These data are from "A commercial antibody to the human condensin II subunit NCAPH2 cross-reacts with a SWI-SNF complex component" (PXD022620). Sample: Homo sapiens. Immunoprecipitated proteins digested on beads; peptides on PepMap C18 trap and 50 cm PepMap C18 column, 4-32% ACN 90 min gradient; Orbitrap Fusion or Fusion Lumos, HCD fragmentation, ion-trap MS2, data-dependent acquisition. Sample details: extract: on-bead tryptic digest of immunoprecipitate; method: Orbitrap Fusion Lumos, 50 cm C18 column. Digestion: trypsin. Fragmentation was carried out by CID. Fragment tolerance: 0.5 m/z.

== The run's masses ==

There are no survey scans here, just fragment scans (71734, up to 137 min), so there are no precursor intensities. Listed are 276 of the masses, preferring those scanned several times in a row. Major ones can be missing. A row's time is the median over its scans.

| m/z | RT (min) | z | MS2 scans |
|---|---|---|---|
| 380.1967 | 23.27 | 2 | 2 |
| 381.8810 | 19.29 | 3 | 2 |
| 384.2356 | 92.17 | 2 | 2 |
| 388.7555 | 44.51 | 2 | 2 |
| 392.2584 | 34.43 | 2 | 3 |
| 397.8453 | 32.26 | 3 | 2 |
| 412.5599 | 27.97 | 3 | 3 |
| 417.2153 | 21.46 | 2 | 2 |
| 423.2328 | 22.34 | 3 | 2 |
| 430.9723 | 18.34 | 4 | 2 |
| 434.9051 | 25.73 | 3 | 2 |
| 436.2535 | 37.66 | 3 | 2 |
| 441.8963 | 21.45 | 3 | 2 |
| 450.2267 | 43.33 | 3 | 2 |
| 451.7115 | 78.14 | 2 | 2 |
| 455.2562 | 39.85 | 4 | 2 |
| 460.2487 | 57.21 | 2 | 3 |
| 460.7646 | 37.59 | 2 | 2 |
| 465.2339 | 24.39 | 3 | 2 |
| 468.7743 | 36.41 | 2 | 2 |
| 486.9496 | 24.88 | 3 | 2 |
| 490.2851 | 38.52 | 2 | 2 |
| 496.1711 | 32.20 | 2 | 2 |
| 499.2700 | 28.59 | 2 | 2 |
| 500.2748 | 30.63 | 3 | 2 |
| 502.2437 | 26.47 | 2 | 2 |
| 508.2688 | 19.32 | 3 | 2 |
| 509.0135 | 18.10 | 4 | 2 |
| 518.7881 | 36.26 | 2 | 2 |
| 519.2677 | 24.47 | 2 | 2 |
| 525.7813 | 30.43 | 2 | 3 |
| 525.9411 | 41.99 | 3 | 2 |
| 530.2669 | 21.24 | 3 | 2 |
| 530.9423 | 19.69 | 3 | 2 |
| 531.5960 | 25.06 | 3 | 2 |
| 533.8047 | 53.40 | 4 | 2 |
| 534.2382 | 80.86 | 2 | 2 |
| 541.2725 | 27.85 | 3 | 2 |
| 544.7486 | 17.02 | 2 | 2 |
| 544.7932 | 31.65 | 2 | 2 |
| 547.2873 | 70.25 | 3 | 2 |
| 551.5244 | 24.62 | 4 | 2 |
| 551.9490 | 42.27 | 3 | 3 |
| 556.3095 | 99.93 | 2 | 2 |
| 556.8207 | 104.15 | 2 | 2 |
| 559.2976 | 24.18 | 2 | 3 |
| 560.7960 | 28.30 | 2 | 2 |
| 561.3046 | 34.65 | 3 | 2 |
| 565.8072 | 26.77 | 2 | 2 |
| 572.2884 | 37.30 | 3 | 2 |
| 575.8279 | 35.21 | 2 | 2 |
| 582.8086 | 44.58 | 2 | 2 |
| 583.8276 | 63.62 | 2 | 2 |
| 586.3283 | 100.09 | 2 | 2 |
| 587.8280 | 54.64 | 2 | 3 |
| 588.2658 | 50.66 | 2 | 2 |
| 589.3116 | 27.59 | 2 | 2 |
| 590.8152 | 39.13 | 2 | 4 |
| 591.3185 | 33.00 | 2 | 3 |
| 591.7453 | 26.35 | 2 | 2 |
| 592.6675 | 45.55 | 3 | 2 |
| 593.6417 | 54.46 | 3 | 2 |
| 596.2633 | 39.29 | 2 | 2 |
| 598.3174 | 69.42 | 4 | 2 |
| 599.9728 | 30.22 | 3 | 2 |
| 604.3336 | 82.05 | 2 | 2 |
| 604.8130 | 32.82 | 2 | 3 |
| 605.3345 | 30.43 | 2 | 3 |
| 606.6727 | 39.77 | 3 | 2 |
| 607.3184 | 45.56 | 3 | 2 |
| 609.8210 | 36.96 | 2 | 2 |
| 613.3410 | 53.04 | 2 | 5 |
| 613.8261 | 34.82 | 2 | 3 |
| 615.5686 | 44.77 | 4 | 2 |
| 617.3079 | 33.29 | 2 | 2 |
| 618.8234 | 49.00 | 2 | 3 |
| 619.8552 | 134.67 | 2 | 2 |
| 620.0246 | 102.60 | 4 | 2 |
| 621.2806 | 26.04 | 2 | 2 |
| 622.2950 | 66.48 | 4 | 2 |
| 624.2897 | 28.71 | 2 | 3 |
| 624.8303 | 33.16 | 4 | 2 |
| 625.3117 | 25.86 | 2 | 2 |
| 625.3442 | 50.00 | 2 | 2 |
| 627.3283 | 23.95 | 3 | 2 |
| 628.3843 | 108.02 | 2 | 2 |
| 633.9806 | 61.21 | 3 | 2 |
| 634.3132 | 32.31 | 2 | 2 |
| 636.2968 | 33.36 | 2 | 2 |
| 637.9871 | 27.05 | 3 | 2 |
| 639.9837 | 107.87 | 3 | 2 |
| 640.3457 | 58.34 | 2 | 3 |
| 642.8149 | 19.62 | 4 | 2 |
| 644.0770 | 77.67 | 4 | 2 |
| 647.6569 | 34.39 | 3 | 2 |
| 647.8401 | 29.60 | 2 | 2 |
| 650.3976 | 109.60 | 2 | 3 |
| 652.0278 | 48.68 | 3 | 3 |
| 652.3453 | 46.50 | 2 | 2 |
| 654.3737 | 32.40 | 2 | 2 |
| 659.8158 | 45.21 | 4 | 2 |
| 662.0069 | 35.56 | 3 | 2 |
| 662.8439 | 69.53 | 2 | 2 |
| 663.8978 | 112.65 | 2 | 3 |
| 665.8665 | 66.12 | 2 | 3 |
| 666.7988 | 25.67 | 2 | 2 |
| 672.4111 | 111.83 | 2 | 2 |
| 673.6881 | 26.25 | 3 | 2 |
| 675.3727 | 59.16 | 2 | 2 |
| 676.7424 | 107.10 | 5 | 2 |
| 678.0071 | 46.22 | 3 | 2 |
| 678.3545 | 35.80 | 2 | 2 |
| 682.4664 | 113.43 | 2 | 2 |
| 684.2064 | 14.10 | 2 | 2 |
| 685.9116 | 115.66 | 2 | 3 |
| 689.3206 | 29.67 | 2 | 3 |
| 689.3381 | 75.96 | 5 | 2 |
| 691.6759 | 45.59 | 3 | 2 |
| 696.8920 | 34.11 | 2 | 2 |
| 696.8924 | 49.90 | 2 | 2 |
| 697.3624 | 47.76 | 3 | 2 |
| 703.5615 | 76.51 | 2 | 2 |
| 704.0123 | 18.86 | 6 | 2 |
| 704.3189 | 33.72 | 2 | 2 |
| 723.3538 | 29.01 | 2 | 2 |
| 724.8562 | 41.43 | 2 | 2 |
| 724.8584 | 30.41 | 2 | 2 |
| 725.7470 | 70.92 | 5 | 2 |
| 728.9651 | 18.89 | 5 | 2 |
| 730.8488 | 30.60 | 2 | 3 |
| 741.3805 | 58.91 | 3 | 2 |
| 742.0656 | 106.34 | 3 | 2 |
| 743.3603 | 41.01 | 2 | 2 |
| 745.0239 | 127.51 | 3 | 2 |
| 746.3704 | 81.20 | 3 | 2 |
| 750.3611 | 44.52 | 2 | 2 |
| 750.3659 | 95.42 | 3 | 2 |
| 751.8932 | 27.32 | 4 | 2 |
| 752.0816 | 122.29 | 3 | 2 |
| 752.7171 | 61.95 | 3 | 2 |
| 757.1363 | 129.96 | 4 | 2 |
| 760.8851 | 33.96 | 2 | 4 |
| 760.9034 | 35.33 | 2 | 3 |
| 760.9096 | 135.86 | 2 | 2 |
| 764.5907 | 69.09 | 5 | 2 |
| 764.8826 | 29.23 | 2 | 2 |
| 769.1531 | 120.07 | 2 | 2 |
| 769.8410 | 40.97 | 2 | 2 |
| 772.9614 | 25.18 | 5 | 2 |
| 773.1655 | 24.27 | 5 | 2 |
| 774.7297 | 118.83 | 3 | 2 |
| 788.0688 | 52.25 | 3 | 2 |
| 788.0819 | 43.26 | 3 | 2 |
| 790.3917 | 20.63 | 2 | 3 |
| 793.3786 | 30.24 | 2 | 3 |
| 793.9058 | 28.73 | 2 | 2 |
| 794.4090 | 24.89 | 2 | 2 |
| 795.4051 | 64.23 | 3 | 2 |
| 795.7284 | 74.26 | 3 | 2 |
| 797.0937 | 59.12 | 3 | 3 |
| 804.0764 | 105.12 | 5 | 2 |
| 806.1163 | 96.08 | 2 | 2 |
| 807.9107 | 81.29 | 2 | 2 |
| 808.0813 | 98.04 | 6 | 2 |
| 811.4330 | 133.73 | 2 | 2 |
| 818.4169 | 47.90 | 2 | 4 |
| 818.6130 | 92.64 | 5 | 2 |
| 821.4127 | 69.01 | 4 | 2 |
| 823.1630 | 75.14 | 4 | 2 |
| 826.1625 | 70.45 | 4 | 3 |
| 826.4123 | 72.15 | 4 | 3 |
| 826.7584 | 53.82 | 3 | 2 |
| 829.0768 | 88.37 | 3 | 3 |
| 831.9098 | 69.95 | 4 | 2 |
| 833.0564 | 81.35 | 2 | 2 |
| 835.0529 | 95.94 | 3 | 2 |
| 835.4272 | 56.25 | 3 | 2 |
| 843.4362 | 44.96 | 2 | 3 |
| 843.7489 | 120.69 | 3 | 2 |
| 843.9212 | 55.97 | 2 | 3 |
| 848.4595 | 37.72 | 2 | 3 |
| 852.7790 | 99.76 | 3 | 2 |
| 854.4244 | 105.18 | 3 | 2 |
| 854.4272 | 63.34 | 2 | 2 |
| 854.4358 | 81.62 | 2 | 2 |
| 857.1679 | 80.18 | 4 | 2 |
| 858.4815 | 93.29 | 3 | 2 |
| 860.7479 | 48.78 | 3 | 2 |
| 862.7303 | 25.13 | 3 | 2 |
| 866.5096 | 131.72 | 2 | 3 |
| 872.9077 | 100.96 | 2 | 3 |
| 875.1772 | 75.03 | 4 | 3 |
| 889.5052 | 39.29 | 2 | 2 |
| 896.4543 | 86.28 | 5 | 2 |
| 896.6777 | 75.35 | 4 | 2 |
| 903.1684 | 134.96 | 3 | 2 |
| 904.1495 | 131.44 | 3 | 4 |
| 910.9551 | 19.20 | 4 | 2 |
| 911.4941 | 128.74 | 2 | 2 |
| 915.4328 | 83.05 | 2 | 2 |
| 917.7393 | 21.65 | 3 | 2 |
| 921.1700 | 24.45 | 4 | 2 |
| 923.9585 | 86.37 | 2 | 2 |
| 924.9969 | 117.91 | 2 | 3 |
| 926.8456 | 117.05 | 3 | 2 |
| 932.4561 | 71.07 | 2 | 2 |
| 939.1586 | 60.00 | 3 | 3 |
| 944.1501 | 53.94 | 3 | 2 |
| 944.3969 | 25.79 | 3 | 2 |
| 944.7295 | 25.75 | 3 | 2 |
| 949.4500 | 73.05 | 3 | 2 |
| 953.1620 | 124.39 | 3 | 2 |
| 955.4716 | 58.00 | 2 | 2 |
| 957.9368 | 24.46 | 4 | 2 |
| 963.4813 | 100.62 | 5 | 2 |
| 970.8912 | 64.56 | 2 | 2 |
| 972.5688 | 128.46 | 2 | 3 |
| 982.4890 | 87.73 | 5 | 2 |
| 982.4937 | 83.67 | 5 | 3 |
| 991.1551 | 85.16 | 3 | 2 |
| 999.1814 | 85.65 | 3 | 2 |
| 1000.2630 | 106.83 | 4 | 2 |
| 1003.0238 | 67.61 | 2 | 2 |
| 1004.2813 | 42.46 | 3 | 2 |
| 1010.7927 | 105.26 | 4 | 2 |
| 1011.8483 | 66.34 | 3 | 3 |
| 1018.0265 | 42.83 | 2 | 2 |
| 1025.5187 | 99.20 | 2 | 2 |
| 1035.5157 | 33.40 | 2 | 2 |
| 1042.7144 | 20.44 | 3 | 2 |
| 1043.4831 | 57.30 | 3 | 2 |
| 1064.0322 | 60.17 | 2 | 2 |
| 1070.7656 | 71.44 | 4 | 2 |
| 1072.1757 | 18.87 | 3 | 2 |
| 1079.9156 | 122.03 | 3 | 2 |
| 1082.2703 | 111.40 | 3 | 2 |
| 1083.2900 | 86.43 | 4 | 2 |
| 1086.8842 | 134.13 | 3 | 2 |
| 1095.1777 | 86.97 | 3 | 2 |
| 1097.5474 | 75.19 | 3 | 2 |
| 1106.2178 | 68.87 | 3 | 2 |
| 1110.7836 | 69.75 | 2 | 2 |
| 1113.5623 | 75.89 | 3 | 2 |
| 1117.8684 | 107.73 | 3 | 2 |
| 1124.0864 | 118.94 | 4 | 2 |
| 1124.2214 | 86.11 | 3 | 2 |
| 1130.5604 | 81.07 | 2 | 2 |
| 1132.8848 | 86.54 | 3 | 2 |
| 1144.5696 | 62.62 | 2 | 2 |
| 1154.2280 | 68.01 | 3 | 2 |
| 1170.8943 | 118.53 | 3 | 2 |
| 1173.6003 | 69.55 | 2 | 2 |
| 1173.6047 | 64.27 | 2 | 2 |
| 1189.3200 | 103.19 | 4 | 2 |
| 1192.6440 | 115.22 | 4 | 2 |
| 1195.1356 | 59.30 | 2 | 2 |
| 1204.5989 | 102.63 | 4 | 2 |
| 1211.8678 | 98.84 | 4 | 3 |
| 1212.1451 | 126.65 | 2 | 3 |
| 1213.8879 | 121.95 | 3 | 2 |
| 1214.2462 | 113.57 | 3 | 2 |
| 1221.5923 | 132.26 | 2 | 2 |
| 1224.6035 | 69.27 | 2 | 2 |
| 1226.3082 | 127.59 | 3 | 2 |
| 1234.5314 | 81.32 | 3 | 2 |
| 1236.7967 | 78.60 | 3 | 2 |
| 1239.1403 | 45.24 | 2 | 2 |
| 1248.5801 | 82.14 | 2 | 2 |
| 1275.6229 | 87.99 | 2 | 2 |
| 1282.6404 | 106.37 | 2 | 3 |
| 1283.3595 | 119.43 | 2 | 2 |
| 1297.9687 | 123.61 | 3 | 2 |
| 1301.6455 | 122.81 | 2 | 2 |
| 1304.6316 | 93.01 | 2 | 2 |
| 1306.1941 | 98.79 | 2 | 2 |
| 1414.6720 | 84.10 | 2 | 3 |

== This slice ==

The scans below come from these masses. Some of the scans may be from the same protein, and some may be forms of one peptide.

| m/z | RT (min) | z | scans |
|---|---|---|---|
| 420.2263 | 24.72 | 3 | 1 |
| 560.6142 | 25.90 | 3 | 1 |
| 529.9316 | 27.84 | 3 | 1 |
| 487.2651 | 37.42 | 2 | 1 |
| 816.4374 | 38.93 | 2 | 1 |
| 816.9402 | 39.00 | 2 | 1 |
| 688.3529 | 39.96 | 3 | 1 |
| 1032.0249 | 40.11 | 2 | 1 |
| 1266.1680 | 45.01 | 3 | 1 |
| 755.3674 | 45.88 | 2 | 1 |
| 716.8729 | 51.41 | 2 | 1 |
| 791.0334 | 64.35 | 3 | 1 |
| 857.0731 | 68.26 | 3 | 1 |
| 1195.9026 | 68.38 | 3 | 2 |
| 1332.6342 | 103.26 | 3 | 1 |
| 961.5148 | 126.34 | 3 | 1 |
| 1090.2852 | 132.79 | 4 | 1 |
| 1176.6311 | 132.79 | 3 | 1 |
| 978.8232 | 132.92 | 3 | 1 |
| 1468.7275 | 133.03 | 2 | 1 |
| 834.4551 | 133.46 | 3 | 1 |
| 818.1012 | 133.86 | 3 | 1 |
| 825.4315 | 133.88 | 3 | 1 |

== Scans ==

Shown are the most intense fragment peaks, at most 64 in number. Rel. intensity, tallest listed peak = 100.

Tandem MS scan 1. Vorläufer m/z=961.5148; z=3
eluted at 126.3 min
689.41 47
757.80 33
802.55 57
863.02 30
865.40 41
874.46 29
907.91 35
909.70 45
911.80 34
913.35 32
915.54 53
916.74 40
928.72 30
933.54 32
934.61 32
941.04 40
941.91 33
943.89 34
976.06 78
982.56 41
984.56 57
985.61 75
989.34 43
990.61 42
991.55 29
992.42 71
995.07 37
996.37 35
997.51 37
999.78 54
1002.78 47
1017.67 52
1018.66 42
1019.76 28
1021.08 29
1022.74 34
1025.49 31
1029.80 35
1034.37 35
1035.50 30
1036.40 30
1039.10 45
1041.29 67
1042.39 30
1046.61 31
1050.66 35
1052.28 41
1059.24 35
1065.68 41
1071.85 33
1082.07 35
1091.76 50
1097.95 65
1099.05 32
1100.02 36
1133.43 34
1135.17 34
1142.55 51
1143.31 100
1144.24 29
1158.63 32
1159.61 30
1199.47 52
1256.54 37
Assignment: DEQLLTNVLETLRGDGNVLIAVDTAGR
Match confidence: very strong, 99%
Runners-up: none
Protein: Cleavage and polyadenylation specificity factor subunit 2 (CPSF2, Q9P2I0)
What each peak is: y_19^2 at 985.61 | b_19^2 at 1041.29 | b_20^2 at 1097.95 | y_8 at 802.55 | b_18^2 at 984.56 | y_9 at 915.54 | y_23^2 at 1199.47 | y_7 at 689.41 | b_11 at 1256.54 | b_21^2 at 1133.43 | y_25-18^3 at 874.46

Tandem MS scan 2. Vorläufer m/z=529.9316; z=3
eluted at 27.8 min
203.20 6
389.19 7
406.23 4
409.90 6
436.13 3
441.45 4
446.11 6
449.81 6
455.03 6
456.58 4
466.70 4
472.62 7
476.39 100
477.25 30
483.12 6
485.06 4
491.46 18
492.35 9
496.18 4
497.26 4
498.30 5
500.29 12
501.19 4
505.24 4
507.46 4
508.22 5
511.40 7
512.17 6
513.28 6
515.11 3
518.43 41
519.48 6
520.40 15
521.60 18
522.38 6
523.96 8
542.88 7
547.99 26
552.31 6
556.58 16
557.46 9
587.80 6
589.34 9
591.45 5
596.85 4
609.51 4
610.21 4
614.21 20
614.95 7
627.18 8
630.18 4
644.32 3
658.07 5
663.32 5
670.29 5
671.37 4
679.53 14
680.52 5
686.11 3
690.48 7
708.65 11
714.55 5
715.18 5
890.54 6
Assignment: VELHSTCQTISVDR
Match confidence: strong, 90%
Runners-up: none
Protein: Transcription elongation factor SPT5 (SUPT5H, O00267)
What each peak is: y_4 at 476.39 | y_4 isotope at 477.25 | b_10-18^2 at 547.99 | b_10^2 at 556.58 | b_9^2 at 500.29 | y_5 at 589.34 | y_3 at 389.19 | y_6 at 690.48

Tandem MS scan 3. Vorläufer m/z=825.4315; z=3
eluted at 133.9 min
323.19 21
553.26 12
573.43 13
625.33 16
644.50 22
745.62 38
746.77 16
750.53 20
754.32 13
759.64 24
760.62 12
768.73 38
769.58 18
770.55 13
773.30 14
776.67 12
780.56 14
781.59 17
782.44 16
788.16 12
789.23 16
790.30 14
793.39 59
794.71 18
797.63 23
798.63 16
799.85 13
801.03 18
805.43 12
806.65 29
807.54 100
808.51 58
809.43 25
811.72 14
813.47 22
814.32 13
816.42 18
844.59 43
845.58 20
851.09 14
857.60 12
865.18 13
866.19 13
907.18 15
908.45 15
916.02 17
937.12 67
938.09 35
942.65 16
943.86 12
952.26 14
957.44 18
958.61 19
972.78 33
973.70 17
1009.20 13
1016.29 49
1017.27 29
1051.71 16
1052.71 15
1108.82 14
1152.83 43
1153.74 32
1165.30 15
Assignment: AVSDASAGDYGSAIETLVTAISLIK with a sodium ion in place of a proton (+21.982 Da); the site is not settled
Match confidence: strong, 90%
Runners-up: none
Protein: Cleavage and polyadenylation specificity factor subunit 6 (CPSF6, Q16630)
What each peak is: y_18^2 at 937.12 | y_20^2 at 1016.29 | y_23^2 at 1152.83 | y_8 at 844.59 | y_7 at 745.62 | y_19^2 at 972.78 | b_16^2 at 759.64 | y_6 at 644.50 | b_16-18^2 at 750.53 | y_8 isotope at 845.58 | b_19^2 at 916.02 | b_20-18^2 at 942.65 | y_7 isotope at 746.77 | y_21^2 or b_22^2 at 1051.71 | y_17^2 at 908.45 | b_19-18^2 at 907.18 | y_16^2 at 851.09 | y_5 at 573.43

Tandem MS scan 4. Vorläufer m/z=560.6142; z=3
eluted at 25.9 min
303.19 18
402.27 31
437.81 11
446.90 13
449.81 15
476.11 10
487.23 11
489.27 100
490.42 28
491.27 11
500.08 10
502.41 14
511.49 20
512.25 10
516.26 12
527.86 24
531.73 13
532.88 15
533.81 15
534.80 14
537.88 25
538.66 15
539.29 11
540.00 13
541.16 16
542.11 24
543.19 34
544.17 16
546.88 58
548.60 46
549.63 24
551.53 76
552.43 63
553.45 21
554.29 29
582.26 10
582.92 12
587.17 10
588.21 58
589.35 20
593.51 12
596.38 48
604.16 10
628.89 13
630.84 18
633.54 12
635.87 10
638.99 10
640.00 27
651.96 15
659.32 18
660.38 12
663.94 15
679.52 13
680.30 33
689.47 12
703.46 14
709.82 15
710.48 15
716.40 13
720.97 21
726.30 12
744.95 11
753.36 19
Assignment: EKFAEASEEAVSVQR
Match confidence: very strong, 99%
Runners-up: none
Protein: CAP-Gly domain-containing linker protein 1 (CLIP1, P30622)
What each peak is: y_4 at 489.27 | y_5 or b_5-17 at 588.21 | b_10^2 at 546.88 | b_11^2 at 596.38 | b_13-18^2 at 680.30 | y_3 at 402.27 | y_4 isotope at 490.42 | b_12^2 at 640.00 | b_14^2 at 753.36 | y_2 at 303.19 | y_6 or b_6-17 at 659.32 | b_8^2 at 446.90 | b_13^2 at 689.47

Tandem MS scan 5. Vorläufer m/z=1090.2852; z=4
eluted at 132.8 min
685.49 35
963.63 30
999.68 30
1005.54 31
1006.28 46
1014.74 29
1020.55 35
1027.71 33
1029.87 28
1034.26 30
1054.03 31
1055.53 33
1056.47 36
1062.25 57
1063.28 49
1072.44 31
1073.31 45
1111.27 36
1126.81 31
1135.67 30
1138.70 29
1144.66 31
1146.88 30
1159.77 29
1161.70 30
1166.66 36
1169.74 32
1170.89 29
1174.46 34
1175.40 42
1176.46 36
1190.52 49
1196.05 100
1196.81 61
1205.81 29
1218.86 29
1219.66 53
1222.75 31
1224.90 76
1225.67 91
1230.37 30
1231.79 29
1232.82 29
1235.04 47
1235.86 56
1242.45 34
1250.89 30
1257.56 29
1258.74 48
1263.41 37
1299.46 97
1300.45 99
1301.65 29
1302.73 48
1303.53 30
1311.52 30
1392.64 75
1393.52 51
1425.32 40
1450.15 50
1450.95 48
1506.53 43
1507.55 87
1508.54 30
Assignment: ALIQQMSPSAFGLNDWDDDEILASVLAVSQQEYLDSMKK at M+2
Match confidence: moderate, 80%
Runners-up: none of these - very weak, 20%
Protein: OTU domain-containing protein 5 (OTUD5, Q96G74), if the peptide is right
What each peak is: y_23^2 at 1299.46 | y_24^2 at 1392.64 | y_19^2 at 1062.25 | y_25^2 at 1450.15 | b_6 at 685.49 | b_11 or b_21^2 at 1174.46 | y_20^2 at 1126.81 | b_22^2 at 1230.37 | b_23-18^2 or b_23-17^2 at 1257.56 | b_12 at 1231.79

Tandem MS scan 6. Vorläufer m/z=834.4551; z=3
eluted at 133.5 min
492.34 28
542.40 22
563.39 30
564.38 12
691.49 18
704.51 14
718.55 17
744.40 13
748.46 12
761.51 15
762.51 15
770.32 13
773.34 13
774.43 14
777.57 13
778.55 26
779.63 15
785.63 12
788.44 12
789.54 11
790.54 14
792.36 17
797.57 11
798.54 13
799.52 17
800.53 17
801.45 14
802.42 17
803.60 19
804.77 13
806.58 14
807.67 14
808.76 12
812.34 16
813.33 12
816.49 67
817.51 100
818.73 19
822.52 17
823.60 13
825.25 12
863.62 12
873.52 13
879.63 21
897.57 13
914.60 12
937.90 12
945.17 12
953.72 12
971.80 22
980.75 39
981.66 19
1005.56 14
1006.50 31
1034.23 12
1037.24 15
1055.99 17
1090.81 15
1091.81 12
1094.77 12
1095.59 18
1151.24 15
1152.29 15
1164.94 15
Assignment: SILDLPWQIVQISETSQAGLFR
Match confidence: very strong, 99%
Runners-up: none
Protein: DNA polymerase epsilon catalytic subunit A (POLE, Q07864)
What each peak is: y_17^2 at 980.75 | y_5 at 563.39 | y_4 at 492.34 | y_7 at 778.55 | b_5 at 542.40 | y_8 at 879.63 | y_6 at 691.49 | y_10 at 1095.59 | y_13^2 at 718.55 | y_20^2 at 1151.24 | y_7 isotope at 779.63 | b_20^2 at 1090.81 | y_7-17 at 761.51 | y_18^2 at 1037.24 | b_18^2 at 1005.56 | y_19^2 at 1094.77 | y_5 isotope at 564.38 | b_19^2 at 1034.23 | a_7 at 797.57

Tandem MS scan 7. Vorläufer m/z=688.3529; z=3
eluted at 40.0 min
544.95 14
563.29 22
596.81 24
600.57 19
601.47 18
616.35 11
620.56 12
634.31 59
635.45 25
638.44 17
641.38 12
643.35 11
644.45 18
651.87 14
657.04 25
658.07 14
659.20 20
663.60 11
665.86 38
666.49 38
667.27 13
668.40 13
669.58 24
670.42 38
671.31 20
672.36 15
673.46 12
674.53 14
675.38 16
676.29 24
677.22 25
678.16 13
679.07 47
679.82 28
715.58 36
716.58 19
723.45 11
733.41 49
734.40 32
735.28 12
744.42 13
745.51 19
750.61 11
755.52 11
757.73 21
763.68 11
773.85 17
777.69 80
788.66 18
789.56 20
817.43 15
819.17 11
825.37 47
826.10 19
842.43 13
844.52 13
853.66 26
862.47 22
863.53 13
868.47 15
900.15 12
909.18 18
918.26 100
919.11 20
Assignment: VEEESITKGDLEVATVSEK
Match confidence: very strong, 99%
Runners-up: none
Protein: a variant or close relative of CAP-Gly domain-containing linker protein 1 (CLIP1, P30622)
What each peak is: y_17^2 at 918.26 | y_6 at 634.31 | y_7 at 733.41 | b_12^2 at 665.86 | b_13^2 at 715.58 | y_16^2 at 853.66 | y_6 isotope at 635.45 | y_8 at 862.47 | y_5 at 563.29 | y_14^2 at 745.51 | y_12^2 at 638.44 | b_10^2 at 544.95 | y_8 isotope at 863.53

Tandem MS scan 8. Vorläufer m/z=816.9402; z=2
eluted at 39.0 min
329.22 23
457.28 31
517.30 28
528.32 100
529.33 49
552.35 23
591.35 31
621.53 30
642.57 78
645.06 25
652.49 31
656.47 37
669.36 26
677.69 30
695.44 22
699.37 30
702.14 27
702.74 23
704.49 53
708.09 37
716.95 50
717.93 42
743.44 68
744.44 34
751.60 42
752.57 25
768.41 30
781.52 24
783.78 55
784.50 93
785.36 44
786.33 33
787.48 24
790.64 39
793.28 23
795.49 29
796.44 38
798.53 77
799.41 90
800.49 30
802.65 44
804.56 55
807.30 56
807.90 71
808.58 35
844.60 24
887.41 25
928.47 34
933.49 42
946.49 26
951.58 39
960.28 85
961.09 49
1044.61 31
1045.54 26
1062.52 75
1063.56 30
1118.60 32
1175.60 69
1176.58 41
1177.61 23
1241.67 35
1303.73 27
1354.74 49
Assignment: AKEKLENDIAEIMK at M+1
Match confidence: very strong, 99%
Runners-up: none
Protein: CAP-Gly domain-containing linker protein 1 (CLIP1, P30622)
What each peak is: y_9 at 1062.52 | y_10 at 1175.60 | precursor-18^2 at 807.30 | y_6 at 704.49 | y_12^2 at 716.95 | b_12 at 1354.74 | y_8 at 933.49 | y_10 isotope at 1176.58 | b_11 at 1241.67 | b_8 at 928.47 | b_4 at 457.28 | y_5 at 591.35 | y_11^2 at 652.49 | b_6 at 699.37 | b_11^2 at 621.53 | y_9 isotope at 1063.56 | b_7-18 at 795.49 | y_11 at 1303.73 | b_3 at 329.22 | b_5-18 at 552.35

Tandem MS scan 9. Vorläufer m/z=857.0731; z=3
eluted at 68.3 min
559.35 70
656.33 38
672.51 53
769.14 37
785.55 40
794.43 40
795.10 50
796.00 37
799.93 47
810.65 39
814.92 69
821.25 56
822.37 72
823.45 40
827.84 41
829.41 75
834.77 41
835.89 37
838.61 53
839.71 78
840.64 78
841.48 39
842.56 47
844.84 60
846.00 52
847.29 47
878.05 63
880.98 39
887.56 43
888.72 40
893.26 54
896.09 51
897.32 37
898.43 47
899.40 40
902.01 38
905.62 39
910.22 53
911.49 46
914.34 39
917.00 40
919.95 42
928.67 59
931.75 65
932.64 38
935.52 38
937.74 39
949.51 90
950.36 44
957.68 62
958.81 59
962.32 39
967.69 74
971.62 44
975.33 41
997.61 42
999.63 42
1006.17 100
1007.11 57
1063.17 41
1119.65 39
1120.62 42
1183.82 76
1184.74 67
Assignment: EHNFQPGDNVEVCEGELINLQGK
Match confidence: strong, 90%
Runners-up: none
Protein: Transcription elongation factor SPT5 (SUPT5H, O00267)
What each peak is: b_18^2 at 1006.17 | b_17^2 at 949.51 | b_21^2 at 1183.82 | y_5 at 559.35 | y_18^2 at 957.68 | y_6 at 672.51 | b_14^2 at 799.93 | y_9 at 971.62 | b_19^2 at 1063.17 | y_7 at 785.55 | y_8 at 914.34 | b_20^2 at 1119.65 | b_5 at 656.33

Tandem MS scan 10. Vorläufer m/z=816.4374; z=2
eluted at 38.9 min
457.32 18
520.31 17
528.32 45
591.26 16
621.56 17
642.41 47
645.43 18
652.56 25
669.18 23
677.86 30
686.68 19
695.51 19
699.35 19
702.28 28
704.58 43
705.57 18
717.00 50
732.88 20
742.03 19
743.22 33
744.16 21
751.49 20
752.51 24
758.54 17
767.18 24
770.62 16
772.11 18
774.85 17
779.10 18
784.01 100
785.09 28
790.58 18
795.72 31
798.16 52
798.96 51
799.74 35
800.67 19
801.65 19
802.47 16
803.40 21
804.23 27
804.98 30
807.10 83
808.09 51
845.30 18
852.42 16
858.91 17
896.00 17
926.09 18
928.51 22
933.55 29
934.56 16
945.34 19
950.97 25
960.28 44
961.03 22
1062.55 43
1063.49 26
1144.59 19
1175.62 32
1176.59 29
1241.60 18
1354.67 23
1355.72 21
Assignment: AKEKLENDIAEIMK
Match confidence: very strong, 99%
Runners-up: none
Protein: CAP-Gly domain-containing linker protein 1 (CLIP1, P30622)
What each peak is: precursor-18^2 at 807.10 | y_12^2 at 717.00 | y_6 at 704.58 | y_9 at 1062.55 | y_10 at 1175.62 | y_8 at 933.55 | y_10 isotope at 1176.59 | y_9 isotope at 1063.49 | y_11^2 at 652.56 | b_12 at 1354.67 | b_8 at 928.51 | b_12 isotope at 1355.72 | b_6 at 699.35 | b_4 at 457.32 | y_6 isotope at 705.57 | b_11 at 1241.60 | y_4 at 520.31 | y_8 isotope at 934.56 | y_5 at 591.26

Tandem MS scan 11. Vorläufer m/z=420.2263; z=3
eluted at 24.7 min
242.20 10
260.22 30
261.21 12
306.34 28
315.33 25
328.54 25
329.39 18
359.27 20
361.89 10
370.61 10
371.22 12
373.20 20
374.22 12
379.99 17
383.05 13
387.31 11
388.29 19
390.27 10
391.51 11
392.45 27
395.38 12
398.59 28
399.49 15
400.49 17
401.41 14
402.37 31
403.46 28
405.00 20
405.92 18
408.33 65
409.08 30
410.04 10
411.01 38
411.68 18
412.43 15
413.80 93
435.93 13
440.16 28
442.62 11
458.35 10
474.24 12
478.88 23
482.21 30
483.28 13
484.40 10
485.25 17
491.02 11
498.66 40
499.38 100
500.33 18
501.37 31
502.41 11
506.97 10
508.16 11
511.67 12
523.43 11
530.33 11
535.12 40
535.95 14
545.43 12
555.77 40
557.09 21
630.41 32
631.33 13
Assignment: ERDVEELQLK
Match confidence: very strong, 99%
Runners-up: none
Protein: CAP-Gly domain-containing linker protein 1 (CLIP1, P30622)
What each peak is: y_5 at 630.41 | y_4 at 501.37 | b_4-18 at 482.21 | y_2 at 260.22 | b_5^2 at 315.33 | a_3 at 373.20 | y_3 at 388.29 | b_4-18 isotope at 483.28 | y_5 isotope at 631.33 | y_4 isotope at 502.41

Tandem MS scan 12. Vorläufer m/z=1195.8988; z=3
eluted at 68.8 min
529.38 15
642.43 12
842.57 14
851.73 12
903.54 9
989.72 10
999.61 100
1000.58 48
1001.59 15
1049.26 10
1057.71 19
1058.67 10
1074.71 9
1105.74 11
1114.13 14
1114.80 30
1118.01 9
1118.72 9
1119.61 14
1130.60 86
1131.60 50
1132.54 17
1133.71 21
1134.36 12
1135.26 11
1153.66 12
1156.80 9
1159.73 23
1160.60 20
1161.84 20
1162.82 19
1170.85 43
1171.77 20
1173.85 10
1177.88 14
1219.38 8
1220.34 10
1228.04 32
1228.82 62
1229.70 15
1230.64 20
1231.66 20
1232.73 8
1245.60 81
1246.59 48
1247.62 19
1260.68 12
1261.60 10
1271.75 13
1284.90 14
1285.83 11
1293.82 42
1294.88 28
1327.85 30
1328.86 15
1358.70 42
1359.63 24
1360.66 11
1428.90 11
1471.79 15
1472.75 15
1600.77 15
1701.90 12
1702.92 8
Assignment: unassigned

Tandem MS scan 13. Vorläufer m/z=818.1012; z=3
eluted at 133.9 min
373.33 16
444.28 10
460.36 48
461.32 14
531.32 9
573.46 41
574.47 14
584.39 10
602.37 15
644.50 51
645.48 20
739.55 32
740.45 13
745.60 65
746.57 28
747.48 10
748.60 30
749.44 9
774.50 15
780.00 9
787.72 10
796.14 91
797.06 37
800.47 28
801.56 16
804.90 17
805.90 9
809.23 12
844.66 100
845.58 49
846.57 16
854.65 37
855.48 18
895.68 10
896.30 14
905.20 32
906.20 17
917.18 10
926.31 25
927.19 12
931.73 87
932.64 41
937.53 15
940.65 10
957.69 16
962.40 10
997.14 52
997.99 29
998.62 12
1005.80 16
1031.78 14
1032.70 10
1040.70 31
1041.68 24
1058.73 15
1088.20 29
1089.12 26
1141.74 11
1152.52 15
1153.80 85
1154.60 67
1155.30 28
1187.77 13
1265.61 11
Compared with scan 3, the neutral mass is about 21.99 Da lighter. Recurring here: scan 3's y_5, y_6, y_7 and y_8. Shifted by that mass, divided by the ion's charge: that scan's b_16^2 to 748.60, b_19^2 to 905.20, y_18^2 to 926.31, y_23^2 to 1141.74.
Assignment: AVSDASAGDYGSAIETLVTAISLIK
Match confidence: very strong, 99%
Runners-up: none
Protein: Cleavage and polyadenylation specificity factor subunit 6 (CPSF6, Q16630)
What each peak is: y_8 at 844.66 | b_17-18^2 at 796.14 | b_20-18^2 at 931.73 | b_24^2 at 1153.80 | y_7 at 745.60 | b_21^2 at 997.14 | y_6 at 644.50 | y_8 isotope at 845.58 | y_4 at 460.36 | y_5 at 573.46 | b_18^2 at 854.65 | b_19^2 at 905.20 | b_16-18^2 at 739.55 | b_22^2 or y_21^2 at 1040.70 | b_16^2 at 748.60 | b_23-18^2 at 1088.20 | y_7 isotope at 746.57 | y_18^2 at 926.31 | y_6 isotope at 645.48 | b_17^2 at 804.90 | y_9 at 957.69 | y_3 at 373.33 | b_7 at 602.37 | b_9 at 774.50 | y_10 at 1058.73 | b_10 at 937.53 | b_13 at 1152.52 | y_5 isotope at 574.47 | y_4 isotope at 461.32 | b_22-18^2 or y_21-18^2 at 1031.78 | y_11 at 1187.77 | b_14 at 1265.61 | y_23^2 at 1141.74 | b_20^2 or y_9-17 at 940.65 | y_18-18^2 at 917.18 | b_7-18 at 584.39 | b_5 at 444.28 | b_6 at 531.32

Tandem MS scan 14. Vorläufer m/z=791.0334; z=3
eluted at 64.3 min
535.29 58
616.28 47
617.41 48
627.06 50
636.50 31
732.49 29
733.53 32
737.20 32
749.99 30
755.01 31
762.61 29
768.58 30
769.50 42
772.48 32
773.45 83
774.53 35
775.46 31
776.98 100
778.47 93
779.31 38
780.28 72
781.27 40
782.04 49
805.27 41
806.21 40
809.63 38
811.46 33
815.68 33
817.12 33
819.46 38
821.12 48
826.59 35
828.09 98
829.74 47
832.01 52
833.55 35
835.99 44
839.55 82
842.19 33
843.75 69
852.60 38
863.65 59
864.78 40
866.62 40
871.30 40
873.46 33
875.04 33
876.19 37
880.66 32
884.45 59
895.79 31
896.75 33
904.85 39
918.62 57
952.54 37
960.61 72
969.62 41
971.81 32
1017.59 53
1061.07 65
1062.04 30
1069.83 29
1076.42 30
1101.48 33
Assignment: VLGENYTLEDEEDSQICTVGR at M+1
Match confidence: weak, 60%
Runners-up: none of these - weak, 40%
Protein: 116 kDa U5 small nuclear ribonucleoprotein component (EFTUD2, Q15029), if the peptide is right
What each peak is: y_8 at 863.65 | y_5 at 535.29 | b_16^2 at 918.62 | y_8 isotope at 864.78 | b_19^2 at 1069.83

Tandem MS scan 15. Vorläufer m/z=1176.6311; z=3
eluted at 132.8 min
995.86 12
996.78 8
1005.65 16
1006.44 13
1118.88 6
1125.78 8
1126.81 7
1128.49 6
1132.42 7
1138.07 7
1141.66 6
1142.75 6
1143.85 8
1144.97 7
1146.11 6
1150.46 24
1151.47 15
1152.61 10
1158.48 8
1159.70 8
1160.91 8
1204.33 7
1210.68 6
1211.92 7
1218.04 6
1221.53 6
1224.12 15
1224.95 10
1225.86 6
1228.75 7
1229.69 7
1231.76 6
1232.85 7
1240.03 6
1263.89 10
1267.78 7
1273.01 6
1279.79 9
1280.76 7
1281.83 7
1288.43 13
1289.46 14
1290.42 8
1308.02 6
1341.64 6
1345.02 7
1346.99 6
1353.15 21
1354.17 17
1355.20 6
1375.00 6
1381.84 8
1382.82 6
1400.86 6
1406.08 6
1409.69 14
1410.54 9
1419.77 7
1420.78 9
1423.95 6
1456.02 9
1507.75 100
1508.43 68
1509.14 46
Assignment: LASEIPVLEEFPLVPICVADKIN[+0.9840]YGVLDWQR
Match confidence: weak, 45%
Runners-up: LASEIPVLEEFPLVPICVADKINYGVLDWQR at M+1 - very weak, 5%; LASEIPVLEEFPLVPICVADKINYGVLDWQ[+0.9840]R - very weak, 5%; none of these - weak, 45%
The extra dalton could be deamidation or an isotope peak.
Protein: DNA polymerase epsilon catalytic subunit A (POLE, Q07864), if the peptide is right
What each peak is under the best match: y_12 at 1507.75 | y_20^2 at 1150.46 | y_23^2 at 1353.15 | y_26^3 at 1005.65 | y_21^2 at 1224.12 | y_24^2 at 1409.69 | y_17^2 at 995.86 | b_13-18 at 1420.78 | y_22-18^2 at 1279.79 | b_11 at 1228.75

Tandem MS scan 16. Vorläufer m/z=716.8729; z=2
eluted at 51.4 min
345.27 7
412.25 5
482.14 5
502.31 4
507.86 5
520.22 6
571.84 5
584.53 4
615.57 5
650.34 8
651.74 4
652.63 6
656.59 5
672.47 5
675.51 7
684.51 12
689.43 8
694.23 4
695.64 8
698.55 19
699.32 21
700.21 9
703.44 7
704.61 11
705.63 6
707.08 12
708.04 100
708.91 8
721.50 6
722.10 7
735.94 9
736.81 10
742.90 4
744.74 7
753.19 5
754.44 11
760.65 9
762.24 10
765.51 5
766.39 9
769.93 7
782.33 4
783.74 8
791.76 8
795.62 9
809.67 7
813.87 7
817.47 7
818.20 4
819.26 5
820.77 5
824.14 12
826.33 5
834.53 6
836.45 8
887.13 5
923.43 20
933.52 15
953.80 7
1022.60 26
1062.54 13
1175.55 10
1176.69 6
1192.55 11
Compared with scan 10, the neutral mass is about 199.13 Da lighter. Shared peaks include that scan's y_4, y_6, y_8, y_9 and y_10.
Assignment: EKLENDIAEIMK
Match confidence: very strong, 99%
Runners-up: none
Protein: CAP-Gly domain-containing linker protein 1 (CLIP1, P30622)
What each peak is: precursor-18^2 at 708.04 | y_8 at 933.52 | y_9 at 1062.54 | y_6 at 704.61 | y_10 at 1175.55 | y_10 isotope at 1176.69 | y_6 isotope at 705.63 | y_4 at 520.22 | b_4-18 at 482.14 | y_4-18 at 502.31

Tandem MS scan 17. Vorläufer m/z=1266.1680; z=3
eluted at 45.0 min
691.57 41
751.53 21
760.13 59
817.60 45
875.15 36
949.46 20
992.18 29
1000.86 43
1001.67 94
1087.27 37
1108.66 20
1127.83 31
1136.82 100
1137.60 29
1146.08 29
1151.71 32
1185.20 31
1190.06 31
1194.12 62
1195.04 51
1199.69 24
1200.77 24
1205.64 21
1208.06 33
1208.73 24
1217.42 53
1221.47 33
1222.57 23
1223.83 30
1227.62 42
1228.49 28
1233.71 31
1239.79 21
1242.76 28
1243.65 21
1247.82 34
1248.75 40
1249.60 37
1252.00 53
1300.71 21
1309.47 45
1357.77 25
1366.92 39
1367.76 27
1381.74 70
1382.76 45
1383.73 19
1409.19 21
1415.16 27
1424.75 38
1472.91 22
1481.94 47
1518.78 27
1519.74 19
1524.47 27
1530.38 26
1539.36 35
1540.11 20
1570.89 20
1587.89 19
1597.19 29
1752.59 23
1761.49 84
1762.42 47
Assignment: DLDEMDDDDDDDDVGDHDDDHPGMEVVLHEDKK at M+1
Match confidence: very strong, 99%
Runners-up: none
Protein: 116 kDa U5 small nuclear ribonucleoprotein component (EFTUD2, Q15029)
What each peak is: y_20^2 at 1136.82 | b_31^2 at 1761.49 | y_12 at 1381.74 | y_21^2 at 1194.12 | y_22^2 at 1252.00 | b_32^3 at 1217.42 | y_26^2 at 1481.94 | y_23^2 at 1309.47 | y_14^2 at 817.60 | y_12 isotope at 1382.76 | y_17^2 at 1000.86 | y_10 at 1227.62 | y_12^2 at 691.57 | y_24^2 at 1366.92 | y_19^2 at 1087.27 | y_15^2 at 875.15 | y_27^2 at 1539.36 | b_21^2 at 1208.06 | y_30^3 at 1151.71 | y_31^3 at 1190.06 | y_17-18^2 at 992.18 | y_10 isotope at 1228.49 | y_22-18^2 at 1242.76 | b_25^2 or y_25-18^2 at 1415.16 | y_13 at 1518.78 | b_13 at 1524.47 | y_24-18^2 at 1357.77 | b_12 at 1409.19 | b_8 or y_8-18 at 949.46 | b_28^2 at 1570.89 | y_29^3 at 1108.66 | y_13 isotope at 1519.74

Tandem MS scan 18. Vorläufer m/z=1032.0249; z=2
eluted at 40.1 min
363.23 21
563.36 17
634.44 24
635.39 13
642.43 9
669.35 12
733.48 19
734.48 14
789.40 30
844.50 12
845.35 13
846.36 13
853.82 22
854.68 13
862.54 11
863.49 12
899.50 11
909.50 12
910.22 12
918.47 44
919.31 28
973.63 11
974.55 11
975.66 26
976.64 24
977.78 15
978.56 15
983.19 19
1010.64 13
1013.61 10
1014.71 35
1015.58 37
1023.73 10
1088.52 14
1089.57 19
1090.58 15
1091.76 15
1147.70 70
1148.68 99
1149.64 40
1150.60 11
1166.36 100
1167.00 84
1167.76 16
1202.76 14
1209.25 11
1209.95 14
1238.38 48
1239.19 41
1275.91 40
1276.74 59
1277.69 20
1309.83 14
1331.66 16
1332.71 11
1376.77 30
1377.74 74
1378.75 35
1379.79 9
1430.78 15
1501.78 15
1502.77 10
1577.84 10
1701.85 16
Same neutral mass as scan 7, at another charge and at about the same time. Recurring here: scan 7's y_5, y_6, y_7, y_8, y_16^2 and y_17^2.
Assignment: VEEESITKGDLEVATVSEK
Match confidence: very strong, 99%
Runners-up: none
Protein: a variant or close relative of CAP-Gly domain-containing linker protein 1 (CLIP1, P30622)
What each peak is: y_11 at 1147.70 | y_17^2 at 918.47 | y_12 at 1275.91 | y_13 at 1376.77 | y_9 at 975.66 | y_6 at 634.44 | y_16^2 at 853.82 | y_3 at 363.23 | y_7 at 733.48 | y_5 at 563.36 | b_10 at 1088.52 | y_6 isotope at 635.39 | y_8-18 or y_16-18^2 at 844.50 | b_6-18 at 669.35 | b_9 at 973.63 | b_8-17 at 899.50 | y_8 at 862.54

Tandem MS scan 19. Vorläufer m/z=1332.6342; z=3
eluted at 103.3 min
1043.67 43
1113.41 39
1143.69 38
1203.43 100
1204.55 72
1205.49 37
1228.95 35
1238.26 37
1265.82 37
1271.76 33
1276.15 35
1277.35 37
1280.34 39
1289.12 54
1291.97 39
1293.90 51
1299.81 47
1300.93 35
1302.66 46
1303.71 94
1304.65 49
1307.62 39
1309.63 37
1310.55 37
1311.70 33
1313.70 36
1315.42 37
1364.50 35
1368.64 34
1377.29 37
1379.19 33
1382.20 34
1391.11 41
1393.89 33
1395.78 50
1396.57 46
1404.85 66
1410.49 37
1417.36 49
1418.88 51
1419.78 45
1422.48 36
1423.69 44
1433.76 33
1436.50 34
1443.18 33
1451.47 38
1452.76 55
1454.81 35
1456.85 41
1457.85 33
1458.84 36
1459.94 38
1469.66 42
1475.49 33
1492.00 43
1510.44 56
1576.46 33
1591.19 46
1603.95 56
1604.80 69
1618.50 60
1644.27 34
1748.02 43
Assignment: QLSSSSGNTDTQADEDERAQESQIDFLNSVIVDLQR
Match confidence: strong, 90%
Runners-up: none
Protein: CAP-Gly domain-containing linker protein 1 (CLIP1, P30622)
What each peak is: y_11 at 1303.71 | y_28^2 at 1618.50 | y_26^2 at 1510.44 | y_12 at 1418.88 | y_24^2 at 1395.78 | y_11 isotope at 1304.65 | y_22^2 at 1302.66 | y_12 isotope at 1419.78 | y_9 at 1043.67 | y_25^2 at 1459.94 | y_21^2 at 1238.26

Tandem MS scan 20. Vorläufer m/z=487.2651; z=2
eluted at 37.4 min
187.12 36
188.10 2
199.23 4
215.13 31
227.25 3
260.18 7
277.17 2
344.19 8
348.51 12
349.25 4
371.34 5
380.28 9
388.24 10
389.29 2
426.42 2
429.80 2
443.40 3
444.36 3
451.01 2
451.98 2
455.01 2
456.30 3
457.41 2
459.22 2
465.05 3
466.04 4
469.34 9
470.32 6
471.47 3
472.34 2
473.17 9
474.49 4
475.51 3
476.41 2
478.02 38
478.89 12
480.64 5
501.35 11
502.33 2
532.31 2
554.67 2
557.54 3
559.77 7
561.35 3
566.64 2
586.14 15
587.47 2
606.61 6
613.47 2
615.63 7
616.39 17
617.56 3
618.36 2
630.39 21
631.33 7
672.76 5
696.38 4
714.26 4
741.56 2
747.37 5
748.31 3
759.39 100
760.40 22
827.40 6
Against scan 11, this peptide measures about 285.14 Da lighter. Recurring here: that scan's y_2, y_3, y_4 and y_5.
Assignment: DVEELQLK
Match confidence: very strong, 99%
Runners-up: none
Protein: CAP-Gly domain-containing linker protein 1 (CLIP1, P30622)
What each peak is: y_6 at 759.39 | precursor-18^2 at 478.02 | a_2 at 187.12 | b_2 at 215.13 | y_6 isotope at 760.40 | y_5 at 630.39 | b_5 at 586.14 | y_4 at 501.35 | y_3 at 388.24 | y_6^2 at 380.28 | b_4 at 473.17 | b_3 at 344.19 | y_5 isotope at 631.33 | y_2 at 260.18 | b_7 at 827.40 | b_6-18 at 696.38 | b_6 at 714.26 | y_3 isotope at 389.29 | y_4 isotope at 502.33

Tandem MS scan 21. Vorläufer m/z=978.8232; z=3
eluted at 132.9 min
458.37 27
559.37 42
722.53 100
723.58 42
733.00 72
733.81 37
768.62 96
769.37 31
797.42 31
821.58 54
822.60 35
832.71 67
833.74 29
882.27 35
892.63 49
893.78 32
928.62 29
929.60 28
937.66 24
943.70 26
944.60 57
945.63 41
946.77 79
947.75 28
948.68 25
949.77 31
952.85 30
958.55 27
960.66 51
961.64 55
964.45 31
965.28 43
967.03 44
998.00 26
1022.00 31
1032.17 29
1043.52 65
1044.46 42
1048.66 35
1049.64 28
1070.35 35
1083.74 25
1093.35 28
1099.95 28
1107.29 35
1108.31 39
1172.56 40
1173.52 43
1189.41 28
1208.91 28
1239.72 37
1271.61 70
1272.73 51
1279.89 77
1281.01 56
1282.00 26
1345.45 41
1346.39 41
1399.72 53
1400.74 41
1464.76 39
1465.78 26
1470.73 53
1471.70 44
Assignment: LMEPYYFVEVQAPADCVSAVYTVLAR
Match confidence: strong, 90%
Runners-up: none
Protein: 116 kDa U5 small nuclear ribonucleoprotein component (EFTUD2, Q15029)
What each peak is: y_6 at 722.53 | y_15^2 at 768.62 | y_18^2 at 946.77 | y_14^2 at 733.00 | b_10 at 1271.61 | y_16^2 at 832.71 | b_8 at 1043.52 | b_7 at 944.60 | y_7 at 821.58 | b_12 at 1470.73 | b_11 at 1399.72 | b_10 isotope at 1272.73 | y_8 at 892.63 | b_12 isotope at 1471.70 | y_5 at 559.37 | y_6 isotope at 723.58 | b_8 isotope at 1044.46 | b_24^2 at 1345.45 | b_7 isotope at 945.63 | b_11 isotope at 1400.74 | b_9 at 1172.56 | y_14 at 1464.76 | b_19-18^2 at 1048.66 | y_17^2 at 882.27 | b_20^2 at 1107.29 | y_7 isotope at 822.60 | y_8 isotope at 893.78 | b_6 at 797.42 | b_18^2 at 1022.00 | y_4 at 458.37 | y_14 isotope at 1465.78 | y_18-18^2 at 937.66

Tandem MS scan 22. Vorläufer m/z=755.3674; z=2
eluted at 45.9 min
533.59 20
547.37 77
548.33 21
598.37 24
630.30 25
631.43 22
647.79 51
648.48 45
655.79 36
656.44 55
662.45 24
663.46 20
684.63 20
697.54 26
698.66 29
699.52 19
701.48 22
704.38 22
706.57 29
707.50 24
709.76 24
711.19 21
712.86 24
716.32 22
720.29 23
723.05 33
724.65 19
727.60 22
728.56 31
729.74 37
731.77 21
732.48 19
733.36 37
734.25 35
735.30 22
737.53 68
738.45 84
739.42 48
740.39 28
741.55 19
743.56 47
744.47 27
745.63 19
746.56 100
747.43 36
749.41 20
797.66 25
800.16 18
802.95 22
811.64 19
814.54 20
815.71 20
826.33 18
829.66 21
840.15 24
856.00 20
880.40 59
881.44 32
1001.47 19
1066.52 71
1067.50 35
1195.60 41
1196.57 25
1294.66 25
Assignment: SQVEWMSDKLMR
Match confidence: very strong, 99%
Runners-up: none
Protein: Cleavage and polyadenylation specificity factor subunit 2 (CPSF2, Q9P2I0)
What each peak is: precursor-18^2 at 746.56 | y_4 at 547.37 | y_8 at 1066.52 | y_7 at 880.40 | y_10^2 at 647.79 | y_9 at 1195.60 | y_8 isotope at 1067.50 | y_7 isotope at 881.44 | y_9 isotope at 1196.57 | y_10 at 1294.66 | b_5 at 630.30 | y_9^2 at 598.37 | y_5 at 662.45 | y_4 isotope at 548.33 | y_6 at 749.41

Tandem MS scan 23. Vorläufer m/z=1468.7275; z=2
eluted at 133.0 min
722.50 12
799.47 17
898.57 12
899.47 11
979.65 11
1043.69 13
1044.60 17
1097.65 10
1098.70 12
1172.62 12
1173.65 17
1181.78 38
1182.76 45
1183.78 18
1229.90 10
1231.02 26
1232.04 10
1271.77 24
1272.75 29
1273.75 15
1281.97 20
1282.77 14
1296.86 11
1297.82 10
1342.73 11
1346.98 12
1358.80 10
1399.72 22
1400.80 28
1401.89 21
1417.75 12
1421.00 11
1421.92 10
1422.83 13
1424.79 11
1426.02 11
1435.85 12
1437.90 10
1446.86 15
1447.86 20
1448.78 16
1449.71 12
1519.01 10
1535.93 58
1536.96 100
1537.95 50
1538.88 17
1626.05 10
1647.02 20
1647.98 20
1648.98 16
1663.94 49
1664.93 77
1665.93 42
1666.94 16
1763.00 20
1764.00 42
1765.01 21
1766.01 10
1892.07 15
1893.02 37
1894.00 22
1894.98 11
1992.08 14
Assignment: LMEPYYFVEVQ[+0.9840]APADCVSAVYTVLAR at M+1
Match confidence: weak, 45%
Runners-up: LMEPYYFVEVQAPADCVSAVYTVLAR at M+2 - weak, 45%
The extra dalton could be deamidation or an isotope peak.
Protein: 116 kDa U5 small nuclear ribonucleoprotein component (EFTUD2, Q15029)
What each peak is under the best match: y_16 at 1664.93 | y_15 at 1535.93 | y_16 isotope at 1665.93 | y_17 at 1764.00 | y_11 at 1181.78 | y_18 at 1893.02 | b_11 at 1400.80 | b_10 at 1271.77 | y_18 isotope at 1894.00 | b_11 isotope at 1401.89 | y_17 isotope at 1765.01 | y_23^2 at 1281.97 | y_14-17 at 1447.86 | y_14-17 isotope at 1448.78 | y_14-18 at 1446.86 | y_19 at 1992.08 | b_8 at 1043.69 | b_9 at 1172.62 | y_6 at 722.50 | y_12 at 1296.86 | y_9 at 979.65 | y_12 isotope at 1297.82

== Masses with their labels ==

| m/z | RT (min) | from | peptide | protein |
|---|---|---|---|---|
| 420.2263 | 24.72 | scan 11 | ERDVEELQLK | CLIP1 |
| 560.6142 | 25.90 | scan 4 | EKFAEASEEAVSVQR | CLIP1 |
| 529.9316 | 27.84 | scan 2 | VELHSTCQTISVDR | SUPT5H |
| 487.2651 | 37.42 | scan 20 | DVEELQLK | CLIP1 |
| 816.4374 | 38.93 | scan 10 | AKEKLENDIAEIMK | CLIP1 |
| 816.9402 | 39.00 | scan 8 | AKEKLENDIAEIMK at M+1 | CLIP1 |
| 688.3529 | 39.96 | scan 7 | VEEESITKGDLEVATVSEK | a variant or close relative of CLIP1 |
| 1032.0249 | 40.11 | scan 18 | VEEESITKGDLEVATVSEK | a variant or close relative of CLIP1 |
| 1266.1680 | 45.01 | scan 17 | DLDEMDDDDDDDDVGDHDDDHPGMEVVLHEDKK at M+1 | EFTUD2 |
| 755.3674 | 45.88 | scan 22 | SQVEWMSDKLMR | CPSF2 |
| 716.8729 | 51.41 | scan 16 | EKLENDIAEIMK | CLIP1 |
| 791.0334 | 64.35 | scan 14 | VLGENYTLEDEEDSQICTVGR at M+1 (uncertain) | EFTUD2, if the peptide is right |
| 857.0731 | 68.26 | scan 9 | EHNFQPGDNVEVCEGELINLQGK | SUPT5H |
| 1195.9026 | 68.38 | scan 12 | not assigned | - |
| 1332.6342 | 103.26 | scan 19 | QLSSSSGNTDTQADEDERAQESQIDFLNSVIVDLQR | CLIP1 |
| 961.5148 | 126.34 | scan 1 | DEQLLTNVLETLRGDGNVLIAVDTAGR | CPSF2 |
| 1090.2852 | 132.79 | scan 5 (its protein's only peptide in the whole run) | ALIQQMSPSAFGLNDWDDDEILASVLAVSQQEYLDSMKK at M+2 (uncertain) | OTUD5, if the peptide is right (rests on one peptide) |
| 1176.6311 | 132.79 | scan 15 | LASEIPVLEEFPLVPICVADKIN[+0.9840]YGVLDWQR (only a guess) | POLE, if the peptide is right |
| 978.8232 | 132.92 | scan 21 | LMEPYYFVEVQAPADCVSAVYTVLAR | EFTUD2 |
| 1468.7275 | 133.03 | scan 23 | LMEPYYFVEVQ[+0.9840]APADCVSAVYTVLAR at M+1 (uncertain) | EFTUD2 |
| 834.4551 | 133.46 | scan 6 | SILDLPWQIVQISETSQAGLFR | POLE |
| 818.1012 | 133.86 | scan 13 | AVSDASAGDYGSAIETLVTAISLIK | CPSF6 |
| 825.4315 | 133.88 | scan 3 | AVSDASAGDYGSAIETLVTAISLIK, carrying a sodium ion in place of a proton (+21.982 Da) at an undetermined site | CPSF6 |

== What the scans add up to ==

- Scans 1 and 22: 2 peptides of Cleavage and polyadenylation specificity factor subunit 2 (CPSF2, Q9P2I0). These scans cover residues 216-242 and 282-293 of its 782 residues.
- Scans 2 and 9: 2 peptides of Transcription elongation factor SPT5 (SUPT5H, O00267). These scans cover residues 417-439 and 734-747 of its 1087 residues.
- Scans 4, 7, 8, 10, 11, 16, 18, 19 and 20: 7 peptides of CAP-Gly domain-containing linker protein 1 (CLIP1, P30622) or of its close relatives.
- Scans 17, 21 and 23: 2 peptides of 116 kDa U5 small nuclear ribonucleoprotein component (EFTUD2, Q15029). These scans cover residues 32-64 and 827-852 of its 972 residues. Scan 14 may belong here too.